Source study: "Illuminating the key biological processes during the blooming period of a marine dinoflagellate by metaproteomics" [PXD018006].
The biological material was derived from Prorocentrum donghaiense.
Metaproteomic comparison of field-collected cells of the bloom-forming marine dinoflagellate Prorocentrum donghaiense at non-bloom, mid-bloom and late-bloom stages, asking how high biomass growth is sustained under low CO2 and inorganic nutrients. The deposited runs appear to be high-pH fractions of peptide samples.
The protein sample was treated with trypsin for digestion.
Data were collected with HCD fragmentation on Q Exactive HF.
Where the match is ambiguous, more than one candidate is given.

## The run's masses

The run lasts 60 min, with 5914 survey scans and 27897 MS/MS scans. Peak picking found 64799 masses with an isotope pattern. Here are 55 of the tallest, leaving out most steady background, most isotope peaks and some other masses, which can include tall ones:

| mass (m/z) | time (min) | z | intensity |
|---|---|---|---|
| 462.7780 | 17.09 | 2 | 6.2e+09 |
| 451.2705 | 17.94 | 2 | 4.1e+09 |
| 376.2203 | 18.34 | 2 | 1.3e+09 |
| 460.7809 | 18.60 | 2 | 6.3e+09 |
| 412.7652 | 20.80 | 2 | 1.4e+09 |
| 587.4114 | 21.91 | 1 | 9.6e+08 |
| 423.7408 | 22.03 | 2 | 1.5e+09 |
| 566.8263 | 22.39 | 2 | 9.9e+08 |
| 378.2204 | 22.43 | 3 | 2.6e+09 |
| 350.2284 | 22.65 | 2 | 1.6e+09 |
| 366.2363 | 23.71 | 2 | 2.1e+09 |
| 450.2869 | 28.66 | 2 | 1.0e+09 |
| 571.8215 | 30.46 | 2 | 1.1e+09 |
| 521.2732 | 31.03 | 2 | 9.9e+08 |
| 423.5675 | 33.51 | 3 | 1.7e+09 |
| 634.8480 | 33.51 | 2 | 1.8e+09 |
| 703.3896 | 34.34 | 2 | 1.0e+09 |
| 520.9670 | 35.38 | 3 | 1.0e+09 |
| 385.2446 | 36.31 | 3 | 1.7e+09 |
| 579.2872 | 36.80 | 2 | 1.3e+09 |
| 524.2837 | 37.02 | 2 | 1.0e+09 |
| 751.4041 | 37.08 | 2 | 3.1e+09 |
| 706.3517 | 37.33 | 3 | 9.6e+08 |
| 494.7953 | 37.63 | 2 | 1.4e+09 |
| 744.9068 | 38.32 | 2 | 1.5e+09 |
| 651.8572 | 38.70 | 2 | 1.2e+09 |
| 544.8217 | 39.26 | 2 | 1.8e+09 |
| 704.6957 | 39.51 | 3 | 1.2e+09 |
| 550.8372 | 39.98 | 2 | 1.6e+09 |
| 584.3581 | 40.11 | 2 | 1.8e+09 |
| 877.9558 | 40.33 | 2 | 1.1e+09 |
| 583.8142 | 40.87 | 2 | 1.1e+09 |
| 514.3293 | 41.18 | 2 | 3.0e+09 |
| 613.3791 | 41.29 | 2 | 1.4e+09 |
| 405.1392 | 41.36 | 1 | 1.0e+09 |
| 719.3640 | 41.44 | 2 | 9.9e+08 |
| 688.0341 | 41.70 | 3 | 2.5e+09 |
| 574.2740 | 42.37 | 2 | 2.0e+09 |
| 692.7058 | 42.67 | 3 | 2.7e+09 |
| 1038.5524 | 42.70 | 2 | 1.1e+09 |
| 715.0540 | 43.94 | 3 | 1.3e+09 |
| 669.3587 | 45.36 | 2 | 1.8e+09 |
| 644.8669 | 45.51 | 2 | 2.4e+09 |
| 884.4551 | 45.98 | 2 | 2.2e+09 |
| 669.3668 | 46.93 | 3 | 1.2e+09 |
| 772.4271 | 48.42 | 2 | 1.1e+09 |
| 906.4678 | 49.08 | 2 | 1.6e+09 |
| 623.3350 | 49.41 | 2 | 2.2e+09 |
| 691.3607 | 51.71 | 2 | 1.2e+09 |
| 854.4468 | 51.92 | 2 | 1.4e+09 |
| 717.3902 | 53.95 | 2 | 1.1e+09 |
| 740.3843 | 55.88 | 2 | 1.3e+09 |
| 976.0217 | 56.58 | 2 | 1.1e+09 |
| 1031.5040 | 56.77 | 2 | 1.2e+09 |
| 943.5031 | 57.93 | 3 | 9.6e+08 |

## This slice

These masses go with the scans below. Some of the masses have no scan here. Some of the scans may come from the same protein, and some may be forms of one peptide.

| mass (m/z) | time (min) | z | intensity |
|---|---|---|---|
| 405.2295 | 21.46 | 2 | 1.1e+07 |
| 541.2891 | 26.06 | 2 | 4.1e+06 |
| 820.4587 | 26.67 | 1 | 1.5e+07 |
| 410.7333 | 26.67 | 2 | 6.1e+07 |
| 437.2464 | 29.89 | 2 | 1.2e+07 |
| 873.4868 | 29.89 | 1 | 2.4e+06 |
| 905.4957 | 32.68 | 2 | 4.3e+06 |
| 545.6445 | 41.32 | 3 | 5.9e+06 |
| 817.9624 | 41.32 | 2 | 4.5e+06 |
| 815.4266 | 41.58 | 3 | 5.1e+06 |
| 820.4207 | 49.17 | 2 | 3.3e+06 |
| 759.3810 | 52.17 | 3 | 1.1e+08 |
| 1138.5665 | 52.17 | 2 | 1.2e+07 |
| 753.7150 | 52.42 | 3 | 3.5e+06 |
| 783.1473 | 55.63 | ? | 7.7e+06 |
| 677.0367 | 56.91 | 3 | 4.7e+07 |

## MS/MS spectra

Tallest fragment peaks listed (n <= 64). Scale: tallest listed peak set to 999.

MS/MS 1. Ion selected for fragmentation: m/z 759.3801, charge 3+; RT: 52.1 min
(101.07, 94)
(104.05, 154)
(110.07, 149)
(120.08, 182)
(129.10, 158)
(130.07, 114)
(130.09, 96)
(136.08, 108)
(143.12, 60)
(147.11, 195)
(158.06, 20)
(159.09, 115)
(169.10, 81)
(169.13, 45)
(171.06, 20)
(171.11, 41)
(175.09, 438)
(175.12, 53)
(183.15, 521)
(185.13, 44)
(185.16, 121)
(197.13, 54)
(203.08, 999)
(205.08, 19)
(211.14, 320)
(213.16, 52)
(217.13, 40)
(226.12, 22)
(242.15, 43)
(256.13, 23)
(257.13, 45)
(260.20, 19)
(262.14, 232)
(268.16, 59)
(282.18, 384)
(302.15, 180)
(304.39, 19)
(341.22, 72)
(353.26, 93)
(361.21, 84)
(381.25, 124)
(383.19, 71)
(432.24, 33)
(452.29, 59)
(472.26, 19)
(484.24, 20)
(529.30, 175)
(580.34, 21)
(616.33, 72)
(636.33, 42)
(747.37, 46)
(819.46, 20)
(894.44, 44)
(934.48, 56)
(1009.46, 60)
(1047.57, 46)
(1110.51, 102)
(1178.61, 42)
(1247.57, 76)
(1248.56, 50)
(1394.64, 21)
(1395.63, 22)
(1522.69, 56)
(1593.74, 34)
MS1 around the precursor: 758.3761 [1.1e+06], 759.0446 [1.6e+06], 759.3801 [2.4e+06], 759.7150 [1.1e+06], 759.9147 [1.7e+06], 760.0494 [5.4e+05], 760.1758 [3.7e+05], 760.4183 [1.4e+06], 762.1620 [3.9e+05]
Peaks accounted for: 147.11 is y1 +K | 262.14 is y2 +D | 361.21 is y3 +V | 432.24 is y4 +A | 529.30 is y5 +P | 747.37 is y7 +M(ox)A | 894.44 is y8 +F | 1009.46 is y9 +D | 1110.51 is y10 +T | 1247.57 is y11 +H | 1394.64 is y12 +F | 1522.69 is y14 +GA | 1593.74 is y15 +A | 203.08 is b2 +MA | 302.15 is b3 +V | 129.10 is y1-H2O | 130.09 is y1-NH3 | 175.09 is a2 | 143.12 is int(AV-CO) | 169.10 is int(AP) | 169.13 is int(VP-CO) | 171.11 is int(AV) | 183.15 is int(PL-CO) | 185.13 is int(LA) | 197.13 is int(VP) | 211.14 is int(PL) | 242.15 is int(AVA) | 268.16 is int(AVP) | 282.18 is int(PLA) | 381.25 is int(AVPL) | 383.19 is int(PAVD) | 452.29 is int(PLAVA) | 104.05 is Imm-M | 110.07 is Imm-H | 120.08 is Imm-F
Leading candidate: MAVPLAVAGAFHTDFM(ox)APAVDK at M+1 (confidence 98%)
Protein: Malonyl-CoA:ACP transacylase (MAT) domain-containing protein (PCOR1329_LOCUS65042, A0ABN9W8S1, Prorocentrum cordatum)

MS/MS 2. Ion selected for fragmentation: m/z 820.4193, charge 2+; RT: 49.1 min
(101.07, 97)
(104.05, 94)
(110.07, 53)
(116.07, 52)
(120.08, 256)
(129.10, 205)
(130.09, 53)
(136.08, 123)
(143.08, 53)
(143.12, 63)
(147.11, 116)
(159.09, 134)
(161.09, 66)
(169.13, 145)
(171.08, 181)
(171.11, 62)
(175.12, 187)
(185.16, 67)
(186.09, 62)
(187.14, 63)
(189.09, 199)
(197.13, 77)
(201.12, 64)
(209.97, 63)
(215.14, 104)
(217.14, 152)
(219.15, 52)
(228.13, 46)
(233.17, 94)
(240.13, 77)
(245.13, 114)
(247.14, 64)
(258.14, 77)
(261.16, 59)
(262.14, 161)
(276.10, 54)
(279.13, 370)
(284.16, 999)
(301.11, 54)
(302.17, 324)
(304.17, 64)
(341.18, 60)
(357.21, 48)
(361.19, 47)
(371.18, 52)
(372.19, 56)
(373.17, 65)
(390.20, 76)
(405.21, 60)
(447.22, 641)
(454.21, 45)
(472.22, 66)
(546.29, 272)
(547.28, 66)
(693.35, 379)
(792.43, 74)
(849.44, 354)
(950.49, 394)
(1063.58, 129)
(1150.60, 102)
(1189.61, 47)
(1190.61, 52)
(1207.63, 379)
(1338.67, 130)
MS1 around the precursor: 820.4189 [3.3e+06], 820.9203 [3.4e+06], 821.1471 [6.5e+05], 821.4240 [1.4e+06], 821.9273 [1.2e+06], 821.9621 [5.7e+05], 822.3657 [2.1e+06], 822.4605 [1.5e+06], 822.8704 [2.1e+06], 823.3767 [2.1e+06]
Peaks accounted for: 147.11 is y1 +K | 262.14 is y2 +D | 390.20 is y3 +Q | 447.22 is y4 +G | 546.29 is y5 +V | 693.35 is y6 +F | 792.43 is y7 +V | 849.44 is y8 +G | 950.49 is y9 +T | 1063.58 is y10 +L | 1150.60 is y11 +S | 1207.63 is y12 +G | 1338.67 is y13 +M | 189.09 is b2 +ST | 302.17 is b3 +L | 129.10 is y1-H2O | 130.09 is y1-NH3 | 372.19 is y3-H2O | 373.17 is y3-NH3 | 1189.61 is y12-H2O | 1190.61 is y12-NH3 | 171.08 is b2-H2O | 284.16 is b3-H2O | 472.22 is b5-H2O | 161.09 is a2 | 186.09 is int(GQ) | 187.14 is int(TL-CO) | 197.13 is int(TL-H2O) | 201.12 is int(SL) | 215.14 is int(TL) | 217.14 is int(LM-CO) | 219.15 is int(VF-CO) | 240.13 is int(GSL-H2O) | 245.13 is int(LM) | 247.14 is int(VF) | 258.14 is int(GSL) | 276.10 is int(MGS) | 301.11 is int(GQD) | 304.17 is int(GVF) | 405.21 is int(TGVF) | 101.07 is Imm-Q | 104.05 is Imm-M | 120.08 is Imm-F
Leading candidate: STLMGSLTGVFVGQDK (confidence 99%)
Protein: Uncharacterized protein (PCOR1329_LOCUS63255, A0ABN9W3Y1, Prorocentrum cordatum)

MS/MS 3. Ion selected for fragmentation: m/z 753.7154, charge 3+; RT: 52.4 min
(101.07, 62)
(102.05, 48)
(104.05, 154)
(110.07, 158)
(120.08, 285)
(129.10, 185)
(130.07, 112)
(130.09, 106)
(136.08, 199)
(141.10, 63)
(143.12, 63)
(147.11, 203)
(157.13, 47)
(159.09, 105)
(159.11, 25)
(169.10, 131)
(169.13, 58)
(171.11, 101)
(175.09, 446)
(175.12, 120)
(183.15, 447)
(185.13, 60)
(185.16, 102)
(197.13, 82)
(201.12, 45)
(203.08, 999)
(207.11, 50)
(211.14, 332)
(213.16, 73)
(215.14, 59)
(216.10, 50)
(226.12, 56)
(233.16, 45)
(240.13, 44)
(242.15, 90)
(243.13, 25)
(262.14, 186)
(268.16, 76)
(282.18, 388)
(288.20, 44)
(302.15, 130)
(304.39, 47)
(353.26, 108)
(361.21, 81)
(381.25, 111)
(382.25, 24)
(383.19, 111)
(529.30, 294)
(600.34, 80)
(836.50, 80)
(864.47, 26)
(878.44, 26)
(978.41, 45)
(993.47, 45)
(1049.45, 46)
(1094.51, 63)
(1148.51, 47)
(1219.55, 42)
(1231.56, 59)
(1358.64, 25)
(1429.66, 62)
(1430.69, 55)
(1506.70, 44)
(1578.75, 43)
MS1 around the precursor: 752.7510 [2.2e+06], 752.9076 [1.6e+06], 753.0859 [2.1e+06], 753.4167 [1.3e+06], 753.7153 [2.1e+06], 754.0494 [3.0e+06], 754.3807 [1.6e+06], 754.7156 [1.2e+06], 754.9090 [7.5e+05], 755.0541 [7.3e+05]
Peaks accounted for: 147.11 is y1 +K | 262.14 is y2 +D | 361.21 is y3 +V | 529.30 is y5 +PA | 600.34 is y6 +A | 878.44 is y8 +FM | 993.47 is y9 +D | 1094.51 is y10 +T | 1231.56 is y11 +H | 1506.70 is y14 +GAF | 203.08 is b2 +MA | 302.15 is b3 +V | 129.10 is y1-H2O | 130.09 is y1-NH3 | 175.09 is a2 | 141.10 is int(AP-CO) | 143.12 is int(AV-CO) | 157.13 is int(LA-CO) | 169.10 is int(AP) | 169.13 is int(VP-CO) | 171.11 is int(AV) | 183.15 is int(PL-CO) | 185.13 is int(LA) | 197.13 is int(VP) | 211.14 is int(PL) | 240.13 is int(APA) | 242.15 is int(AVA) | 268.16 is int(AVP) | 282.18 is int(PLA) | 381.25 is int(AVPL) | 383.19 is int(PAVD) | 104.05 is Imm-M | 110.07 is Imm-H | 120.08 is Imm-F
Leading candidate: MAVPLAVAGAFHTDFMAPAVDK (confidence 99%)
Protein: Malonyl-CoA:ACP transacylase (MAT) domain-containing protein (PCOR1329_LOCUS65042, A0ABN9W8S1, Prorocentrum cordatum)

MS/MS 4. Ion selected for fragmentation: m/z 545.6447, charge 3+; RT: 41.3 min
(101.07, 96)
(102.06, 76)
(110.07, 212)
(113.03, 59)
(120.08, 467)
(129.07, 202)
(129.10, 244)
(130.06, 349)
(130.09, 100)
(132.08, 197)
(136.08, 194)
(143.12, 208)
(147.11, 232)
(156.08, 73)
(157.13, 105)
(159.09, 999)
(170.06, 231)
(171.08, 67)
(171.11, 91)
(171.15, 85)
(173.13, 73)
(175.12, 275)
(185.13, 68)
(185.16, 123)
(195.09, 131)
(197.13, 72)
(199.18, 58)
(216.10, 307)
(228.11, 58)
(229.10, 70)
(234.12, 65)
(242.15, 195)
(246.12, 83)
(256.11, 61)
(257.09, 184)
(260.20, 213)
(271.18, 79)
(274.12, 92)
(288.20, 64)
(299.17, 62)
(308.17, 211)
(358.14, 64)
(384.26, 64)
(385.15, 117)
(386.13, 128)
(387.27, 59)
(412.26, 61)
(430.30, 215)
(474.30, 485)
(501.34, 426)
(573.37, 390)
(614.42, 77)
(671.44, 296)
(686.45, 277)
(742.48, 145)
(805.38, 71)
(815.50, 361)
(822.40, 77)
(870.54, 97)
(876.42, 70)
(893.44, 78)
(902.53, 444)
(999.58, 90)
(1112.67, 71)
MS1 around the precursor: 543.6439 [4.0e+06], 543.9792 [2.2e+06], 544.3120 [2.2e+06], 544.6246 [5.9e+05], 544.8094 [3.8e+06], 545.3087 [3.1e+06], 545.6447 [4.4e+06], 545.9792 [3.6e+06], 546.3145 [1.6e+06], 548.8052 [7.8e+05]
Peaks accounted for: 147.11 is y1 +K | 260.20 is y2 +L | 430.30 is y4 +GL | 501.34 is y5 +A | 614.42 is y6 +I | 671.44 is y7 +G | 742.48 is y8 +A | 870.54 is y10 +GA | 999.58 is y11 +E | 1112.67 is y12 +L | 216.10 is b2 +TN | 822.40 is b8 | 893.44 is b9 +A | 129.10 is y1-H2O | 130.09 is y1-NH3 | 805.38 is b8-NH3 | 876.42 is b9-NH3 | 242.15 is int(AGI) | 299.17 is int(GIAG) | 308.17 is int(LGH) | 102.06 is Imm-E | 110.07 is Imm-H
Leading candidate: TNLGHLEGAAGIAGLLK (confidence 99%)
Protein: Uncharacterized protein (PCOR1329_LOCUS63255, A0ABN9W3Y1, Prorocentrum cordatum)

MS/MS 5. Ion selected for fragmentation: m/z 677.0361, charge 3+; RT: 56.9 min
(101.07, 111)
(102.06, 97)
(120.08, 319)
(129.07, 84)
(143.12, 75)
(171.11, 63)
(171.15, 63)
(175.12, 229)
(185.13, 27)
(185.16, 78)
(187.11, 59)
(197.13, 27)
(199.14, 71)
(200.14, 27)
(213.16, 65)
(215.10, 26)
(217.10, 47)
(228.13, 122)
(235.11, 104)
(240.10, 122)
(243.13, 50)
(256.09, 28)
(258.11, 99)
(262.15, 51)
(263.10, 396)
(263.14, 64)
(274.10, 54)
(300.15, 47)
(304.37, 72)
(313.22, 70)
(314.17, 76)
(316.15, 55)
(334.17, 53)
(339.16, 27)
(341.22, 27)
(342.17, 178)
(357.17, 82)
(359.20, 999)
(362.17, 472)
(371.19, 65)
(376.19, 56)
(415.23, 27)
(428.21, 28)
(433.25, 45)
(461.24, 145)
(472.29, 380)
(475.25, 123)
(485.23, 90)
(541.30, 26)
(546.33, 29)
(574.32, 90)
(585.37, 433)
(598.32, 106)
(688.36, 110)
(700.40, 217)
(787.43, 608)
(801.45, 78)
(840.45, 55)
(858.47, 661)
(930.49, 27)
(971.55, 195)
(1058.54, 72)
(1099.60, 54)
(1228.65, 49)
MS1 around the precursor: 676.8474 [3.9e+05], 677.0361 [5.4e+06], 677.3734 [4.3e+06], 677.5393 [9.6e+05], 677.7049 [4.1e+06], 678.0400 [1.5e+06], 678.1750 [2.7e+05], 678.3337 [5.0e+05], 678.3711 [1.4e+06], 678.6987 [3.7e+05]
Peaks accounted for: none
Leading candidate: none found

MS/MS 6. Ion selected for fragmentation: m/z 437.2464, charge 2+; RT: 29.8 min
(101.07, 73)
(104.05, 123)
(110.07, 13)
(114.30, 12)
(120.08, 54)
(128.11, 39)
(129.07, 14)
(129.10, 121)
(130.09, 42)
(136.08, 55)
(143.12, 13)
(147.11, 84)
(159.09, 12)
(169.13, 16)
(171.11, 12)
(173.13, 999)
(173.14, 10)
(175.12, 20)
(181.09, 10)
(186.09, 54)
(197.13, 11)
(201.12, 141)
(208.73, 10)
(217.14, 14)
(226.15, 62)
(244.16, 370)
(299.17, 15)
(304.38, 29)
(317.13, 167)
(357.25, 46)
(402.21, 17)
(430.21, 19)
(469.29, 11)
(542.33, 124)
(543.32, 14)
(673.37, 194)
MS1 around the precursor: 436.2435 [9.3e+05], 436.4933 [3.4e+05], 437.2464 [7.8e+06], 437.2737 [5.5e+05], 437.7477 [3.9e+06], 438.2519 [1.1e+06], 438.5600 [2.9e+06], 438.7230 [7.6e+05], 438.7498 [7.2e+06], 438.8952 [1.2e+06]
Peaks accounted for: 147.11 is y1 +K | 244.16 is y2 +P | 357.25 is y3 +L | 542.33 is y5 +GQ | 673.37 is y6 +M | 201.12 is b2 +SL | 129.10 is y1-H2O | 130.09 is y1-NH3 | 226.15 is y2-H2O | 173.13 is a2 | 186.09 is int(GQ) | 299.17 is int(GQL) | 317.13 is int(MGQ) | 430.21 is int(LMGQ) | 101.07 is Imm-Q | 104.05 is Imm-M
Leading candidate: SLMGQLPK (confidence 85%)
Protein: Uncharacterized protein (PCOR1329_LOCUS63255, A0ABN9W3Y1, Prorocentrum cordatum)

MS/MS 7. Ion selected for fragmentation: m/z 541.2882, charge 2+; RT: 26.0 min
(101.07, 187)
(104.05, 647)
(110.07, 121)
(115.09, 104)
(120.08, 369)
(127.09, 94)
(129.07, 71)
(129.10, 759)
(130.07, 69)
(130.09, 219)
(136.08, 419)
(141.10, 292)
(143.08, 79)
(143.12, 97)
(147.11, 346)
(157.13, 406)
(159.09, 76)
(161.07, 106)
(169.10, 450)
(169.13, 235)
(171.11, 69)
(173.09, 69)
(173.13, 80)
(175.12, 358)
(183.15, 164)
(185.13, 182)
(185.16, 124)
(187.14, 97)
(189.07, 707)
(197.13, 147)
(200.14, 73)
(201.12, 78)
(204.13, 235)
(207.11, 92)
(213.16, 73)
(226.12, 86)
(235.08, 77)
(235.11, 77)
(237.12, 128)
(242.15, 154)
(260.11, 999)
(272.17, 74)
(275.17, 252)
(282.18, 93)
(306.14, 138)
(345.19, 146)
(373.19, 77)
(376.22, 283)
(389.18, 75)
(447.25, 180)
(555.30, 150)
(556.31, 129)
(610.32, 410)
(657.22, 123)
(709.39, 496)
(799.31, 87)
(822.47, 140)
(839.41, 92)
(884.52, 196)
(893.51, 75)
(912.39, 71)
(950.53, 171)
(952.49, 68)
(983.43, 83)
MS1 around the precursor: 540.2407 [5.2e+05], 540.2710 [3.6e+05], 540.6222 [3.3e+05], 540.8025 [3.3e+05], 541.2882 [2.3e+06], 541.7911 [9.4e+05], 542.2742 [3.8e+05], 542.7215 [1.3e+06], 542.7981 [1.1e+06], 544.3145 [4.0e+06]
Peaks accounted for: 147.11 is y1 +K | 204.13 is y2 +G | 275.17 is y3 +A | 376.22 is y4 +T | 447.25 is y5 +A | 610.32 is y6 +Y | 709.39 is y7 +V | 822.47 is y8 +I | 893.51 is y9 +A | 950.53 is y10 +G | 189.07 is b2 +MG | 260.11 is b3 +A | 373.19 is b4 +I | 129.10 is y1-H2O | 130.09 is y1-NH3 | 161.07 is a2 | 345.19 is a4 | 101.07 is int(GA-CO) | 129.07 is int(GA) | 157.13 is int(AI-CO) | 173.09 is int(AT) | 185.13 is int(AI) | 185.16 is int(IV-CO) | 207.11 is int(YA-CO) | 213.16 is int(IV) | 235.11 is int(YA) | 242.15 is int(GAI) | 104.05 is Imm-M | 136.08 is Imm-Y
Leading candidate: MGAIVYATAGK (confidence 99%)
Protein: Uncharacterized protein (PCOR1329_LOCUS63255, A0ABN9W3Y1, Prorocentrum cordatum)

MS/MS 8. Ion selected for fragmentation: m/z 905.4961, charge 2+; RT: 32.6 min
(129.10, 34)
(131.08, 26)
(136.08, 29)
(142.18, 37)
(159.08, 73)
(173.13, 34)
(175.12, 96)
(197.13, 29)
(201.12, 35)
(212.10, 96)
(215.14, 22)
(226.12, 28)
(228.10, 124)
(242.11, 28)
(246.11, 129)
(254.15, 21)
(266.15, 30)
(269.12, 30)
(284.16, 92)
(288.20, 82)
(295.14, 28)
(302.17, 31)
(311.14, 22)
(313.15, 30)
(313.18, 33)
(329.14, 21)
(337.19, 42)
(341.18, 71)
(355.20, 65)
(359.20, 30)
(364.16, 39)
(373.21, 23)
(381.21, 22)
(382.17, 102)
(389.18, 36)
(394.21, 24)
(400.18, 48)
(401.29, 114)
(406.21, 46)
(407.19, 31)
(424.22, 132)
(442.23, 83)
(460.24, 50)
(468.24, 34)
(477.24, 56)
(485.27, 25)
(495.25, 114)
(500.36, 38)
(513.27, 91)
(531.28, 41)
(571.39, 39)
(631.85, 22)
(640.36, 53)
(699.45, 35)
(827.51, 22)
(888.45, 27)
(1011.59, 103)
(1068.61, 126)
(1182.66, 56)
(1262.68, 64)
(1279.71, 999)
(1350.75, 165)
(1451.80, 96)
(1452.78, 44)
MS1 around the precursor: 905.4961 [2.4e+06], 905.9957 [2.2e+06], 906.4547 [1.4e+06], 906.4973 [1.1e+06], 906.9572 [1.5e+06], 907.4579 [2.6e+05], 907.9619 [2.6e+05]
Peaks accounted for: 175.12 is y1 +R | 288.20 is y2 +L | 401.29 is y3 +I | 500.36 is y4 +V | 571.39 is y5 +A | 699.45 is y6 +Q | 827.51 is y7 +Q | 1011.59 is y9 +PS | 1068.61 is y10 +G | 1182.66 is y11 +N | 1279.71 is y12 +P | 640.36 is y12²⁺ | 1350.75 is y13 +A | 1451.80 is y14 +T | 159.08 is b2 +SA | 246.11 is b3 +S | 359.20 is b4 +L | 460.24 is b5 +T | 531.28 is b6 +A | 1262.68 is y12-NH3 | 631.85 is y12-NH3²⁺ | 228.10 is b3-H2O | 341.18 is b4-H2O | 442.23 is b5-H2O | 513.27 is b6-H2O | 131.08 is a2 | 173.13 is int(SL-CO) | 197.13 is int(LT-H2O) | 201.12 is int(SL) | 212.10 is int(PN) | 215.14 is int(LT) | 242.11 is int(GPS) | 269.12 is int(PNG) | 284.16 is int(SLT-H2O) | 295.14 is int(PSQ-H2O) | 302.17 is int(SLT) | 313.15 is int(PSQ) | 373.21 is int(ASLT)
Leading candidate: SASLTAPNGPSQQAVILR (confidence 99%)
Protein: Uncharacterized protein (PCOR1329_LOCUS63255, A0ABN9W3Y1, Prorocentrum cordatum)

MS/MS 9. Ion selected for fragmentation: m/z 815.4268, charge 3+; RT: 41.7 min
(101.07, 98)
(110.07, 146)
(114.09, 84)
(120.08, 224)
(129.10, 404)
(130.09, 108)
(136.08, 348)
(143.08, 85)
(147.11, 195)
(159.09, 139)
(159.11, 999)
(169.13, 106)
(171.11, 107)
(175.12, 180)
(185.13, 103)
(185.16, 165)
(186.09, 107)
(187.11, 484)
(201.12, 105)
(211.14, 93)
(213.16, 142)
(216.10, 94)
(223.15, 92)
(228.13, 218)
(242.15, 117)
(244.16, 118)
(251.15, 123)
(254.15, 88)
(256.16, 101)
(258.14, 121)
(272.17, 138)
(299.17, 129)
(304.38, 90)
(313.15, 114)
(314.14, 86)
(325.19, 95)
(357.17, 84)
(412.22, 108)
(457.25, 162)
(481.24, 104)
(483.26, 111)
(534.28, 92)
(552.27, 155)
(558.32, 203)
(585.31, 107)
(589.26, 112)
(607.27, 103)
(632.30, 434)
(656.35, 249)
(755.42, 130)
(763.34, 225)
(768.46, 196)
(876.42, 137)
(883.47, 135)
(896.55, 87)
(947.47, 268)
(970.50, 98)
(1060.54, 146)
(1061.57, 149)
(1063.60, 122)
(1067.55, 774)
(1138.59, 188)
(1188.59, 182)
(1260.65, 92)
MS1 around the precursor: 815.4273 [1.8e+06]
Peaks accounted for: 175.12 is y1 +R | 272.17 is y2 +P | 457.25 is y5 +GGA | 585.31 is y6 +Q | 656.35 is y7 +A | 755.42 is y8 +V | 883.47 is y10 +GA | 970.50 is y11 +S | 1067.55 is y12 +P | 534.28 is y12²⁺ | 1138.59 is y13 +A | 187.11 is b2 +SV | 258.14 is b3 +A | 607.27 is b6 +DYA | 589.26 is b6-H2O | 1188.59 is b12-H2O | 159.11 is a2 | 171.11 is int(VA) | 185.13 is int(IA) | 186.09 is int(QG) | 201.12 is int(TV) | 216.10 is int(SQ) | 228.13 is int(GAV) | 242.15 is int(QI) | 299.17 is int(VAQ) | 313.15 is int(APSG) | 314.14 is int(AQGG) | 412.22 is int(PSGAV) | 483.26 is int(PSGAVA) | 101.07 is Imm-Q | 136.08 is Imm-Y
Leading candidate: SVADYAVSQIATVAPSGAVAQGGAPR at M+1 (confidence 99%)
Protein: Uncharacterized protein (PCOR1329_LOCUS63255, A0ABN9W3Y1, Prorocentrum cordatum)

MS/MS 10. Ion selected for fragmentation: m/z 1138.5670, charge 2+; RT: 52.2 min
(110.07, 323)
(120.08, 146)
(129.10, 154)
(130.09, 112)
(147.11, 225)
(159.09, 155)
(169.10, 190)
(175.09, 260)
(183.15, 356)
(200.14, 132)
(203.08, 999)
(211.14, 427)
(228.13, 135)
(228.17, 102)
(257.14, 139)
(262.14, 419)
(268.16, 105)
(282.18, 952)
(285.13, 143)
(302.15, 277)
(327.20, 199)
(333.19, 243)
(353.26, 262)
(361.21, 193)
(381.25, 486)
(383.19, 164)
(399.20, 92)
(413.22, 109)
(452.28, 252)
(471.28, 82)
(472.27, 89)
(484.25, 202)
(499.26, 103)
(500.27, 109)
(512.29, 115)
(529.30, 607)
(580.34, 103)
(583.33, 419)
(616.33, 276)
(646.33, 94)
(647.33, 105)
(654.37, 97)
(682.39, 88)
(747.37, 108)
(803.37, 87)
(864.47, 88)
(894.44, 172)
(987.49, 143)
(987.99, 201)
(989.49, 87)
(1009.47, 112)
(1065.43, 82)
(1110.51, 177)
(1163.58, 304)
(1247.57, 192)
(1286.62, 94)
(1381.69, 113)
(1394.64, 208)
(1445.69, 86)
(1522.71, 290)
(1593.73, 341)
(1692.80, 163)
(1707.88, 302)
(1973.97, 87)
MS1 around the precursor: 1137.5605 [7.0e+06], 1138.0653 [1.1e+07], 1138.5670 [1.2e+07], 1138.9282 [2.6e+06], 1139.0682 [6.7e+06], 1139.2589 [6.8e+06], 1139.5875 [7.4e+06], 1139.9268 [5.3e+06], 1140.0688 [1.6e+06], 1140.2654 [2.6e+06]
Peaks accounted for: 147.11 is y1 +K | 262.14 is y2 +D | 361.21 is y3 +V | 529.30 is y5 +PA | 747.37 is y7 +M(ox)A | 894.44 is y8 +F | 1009.47 is y9 +D | 1110.51 is y10 +T | 1247.57 is y11 +H | 1394.64 is y12 +F | 1522.71 is y14 +GA | 1593.73 is y15 +A | 1692.80 is y16 +V | 1973.97 is y19 +PLA | 987.49 is y19²⁺ | 203.08 is b2 +MA | 302.15 is b3 +V | 399.20 is b4 +P | 512.29 is b5 +L | 583.33 is b6 +A | 682.39 is b7 +V | 1381.69 is b14 | 129.10 is y1-H2O | 130.09 is y1-NH3 | 175.09 is a2 | 169.10 is int(AP) | 183.15 is int(PL-CO) | 211.14 is int(PL) | 228.13 is int(VAG) | 257.14 is int(FH-CO) | 268.16 is int(AVP) | 282.18 is int(PLA) | 285.13 is int(FH) | 381.25 is int(AVPL) | 383.19 is int(PAVD) | 452.28 is int(PLAVA) | 110.07 is Imm-H | 120.08 is Imm-F | 987.99 is y19²⁺+i
Leading candidate: MAVPLAVAGAFHTDFM(ox)APAVDK at M+1 (confidence 98%)
Protein: Malonyl-CoA:ACP transacylase (MAT) domain-containing protein (PCOR1329_LOCUS65042, A0ABN9W8S1, Prorocentrum cordatum)

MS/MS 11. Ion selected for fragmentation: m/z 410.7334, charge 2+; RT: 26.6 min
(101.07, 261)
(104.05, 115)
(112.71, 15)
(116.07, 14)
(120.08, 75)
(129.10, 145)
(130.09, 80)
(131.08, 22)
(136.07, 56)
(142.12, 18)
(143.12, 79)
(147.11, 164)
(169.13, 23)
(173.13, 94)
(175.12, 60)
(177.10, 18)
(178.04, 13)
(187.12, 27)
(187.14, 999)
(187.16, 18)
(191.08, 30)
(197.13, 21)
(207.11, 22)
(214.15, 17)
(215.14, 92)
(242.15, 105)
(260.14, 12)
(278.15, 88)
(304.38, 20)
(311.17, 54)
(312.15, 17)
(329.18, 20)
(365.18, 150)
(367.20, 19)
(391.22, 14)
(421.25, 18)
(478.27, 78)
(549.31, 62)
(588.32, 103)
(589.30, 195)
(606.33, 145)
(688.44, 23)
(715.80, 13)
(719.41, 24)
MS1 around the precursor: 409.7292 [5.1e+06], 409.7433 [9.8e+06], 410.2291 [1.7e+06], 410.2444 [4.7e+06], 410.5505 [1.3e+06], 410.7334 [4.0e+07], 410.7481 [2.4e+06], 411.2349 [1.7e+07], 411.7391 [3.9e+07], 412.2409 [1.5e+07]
Peaks accounted for: 147.11 is y1 +K | 278.15 is y2 +M | 365.18 is y3 +S | 478.27 is y4 +L | 606.33 is y5 +Q | 719.41 is y6 +L | 215.14 is b2 +TL | 129.10 is y1-H2O | 130.09 is y1-NH3 | 260.14 is y2-H2O | 589.30 is y5-NH3 | 197.13 is b2-H2O | 187.14 is a2 | 214.15 is int(LQ-CO) | 242.15 is int(LQ) | 311.17 is int(QLS-H2O) | 329.18 is int(QLS) | 101.07 is Imm-Q | 104.05 is Imm-M
Leading candidate: TLQLSMK (confidence 99%)
Protein: Phosphonoacetaldehyde hydrolase (PCOR1329_LOCUS9757, A0ABN9Q8K8, Prorocentrum cordatum)

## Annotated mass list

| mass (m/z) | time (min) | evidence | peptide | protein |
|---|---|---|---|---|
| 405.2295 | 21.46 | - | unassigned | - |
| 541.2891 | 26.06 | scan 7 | MGAIVYATAGK | Uncharacterized protein (A0ABN9W3Y1) |
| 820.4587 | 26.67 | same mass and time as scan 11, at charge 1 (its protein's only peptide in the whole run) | TLQLSMK | Phosphonoacetaldehyde hydrolase (A0ABN9Q8K8) (rests on one peptide) |
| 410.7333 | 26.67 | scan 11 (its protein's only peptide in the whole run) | TLQLSMK | Phosphonoacetaldehyde hydrolase (A0ABN9Q8K8) (rests on one peptide) |
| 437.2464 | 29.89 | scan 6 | SLMGQLPK | Uncharacterized protein (A0ABN9W3Y1) |
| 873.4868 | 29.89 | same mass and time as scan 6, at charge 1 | SLMGQLPK | Uncharacterized protein (A0ABN9W3Y1) |
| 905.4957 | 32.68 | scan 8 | SASLTAPNGPSQQAVILR | Uncharacterized protein (A0ABN9W3Y1) |
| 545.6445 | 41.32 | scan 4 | TNLGHLEGAAGIAGLLK | Uncharacterized protein (A0ABN9W3Y1) |
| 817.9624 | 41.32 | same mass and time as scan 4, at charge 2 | TNLGHLEGAAGIAGLLK | Uncharacterized protein (A0ABN9W3Y1) |
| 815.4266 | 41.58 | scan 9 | SVADYAVSQIATVAPSGAVAQGGAPR at M+1 | Uncharacterized protein (A0ABN9W3Y1) |
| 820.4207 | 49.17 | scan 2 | STLMGSLTGVFVGQDK | Uncharacterized protein (A0ABN9W3Y1) |
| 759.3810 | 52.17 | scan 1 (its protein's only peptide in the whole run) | MAVPLAVAGAFHTDFM(ox)APAVDK at M+1 | Malonyl-CoA:ACP transacylase (MAT) domain-containing protein (A0ABN9W8S1) (rests on one peptide) |
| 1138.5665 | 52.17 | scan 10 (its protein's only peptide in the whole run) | MAVPLAVAGAFHTDFM(ox)APAVDK at M+1 | Malonyl-CoA:ACP transacylase (MAT) domain-containing protein (A0ABN9W8S1) (rests on one peptide) |
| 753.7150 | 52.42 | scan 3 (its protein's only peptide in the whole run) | MAVPLAVAGAFHTDFMAPAVDK | Malonyl-CoA:ACP transacylase (MAT) domain-containing protein (A0ABN9W8S1) (rests on one peptide) |
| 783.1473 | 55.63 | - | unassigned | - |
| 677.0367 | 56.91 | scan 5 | unassigned | - |

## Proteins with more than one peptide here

- Scans 2, 4, 6, 7, 8 and 9: 6 peptides of Uncharacterized protein (PCOR1329_LOCUS63255, A0ABN9W3Y1, Prorocentrum cordatum). These scans cover residues 2234-2244, 5781-5797, 7458-7475, 11247-11272, 12459-12466 and 13736-13751 of its 15912 residues.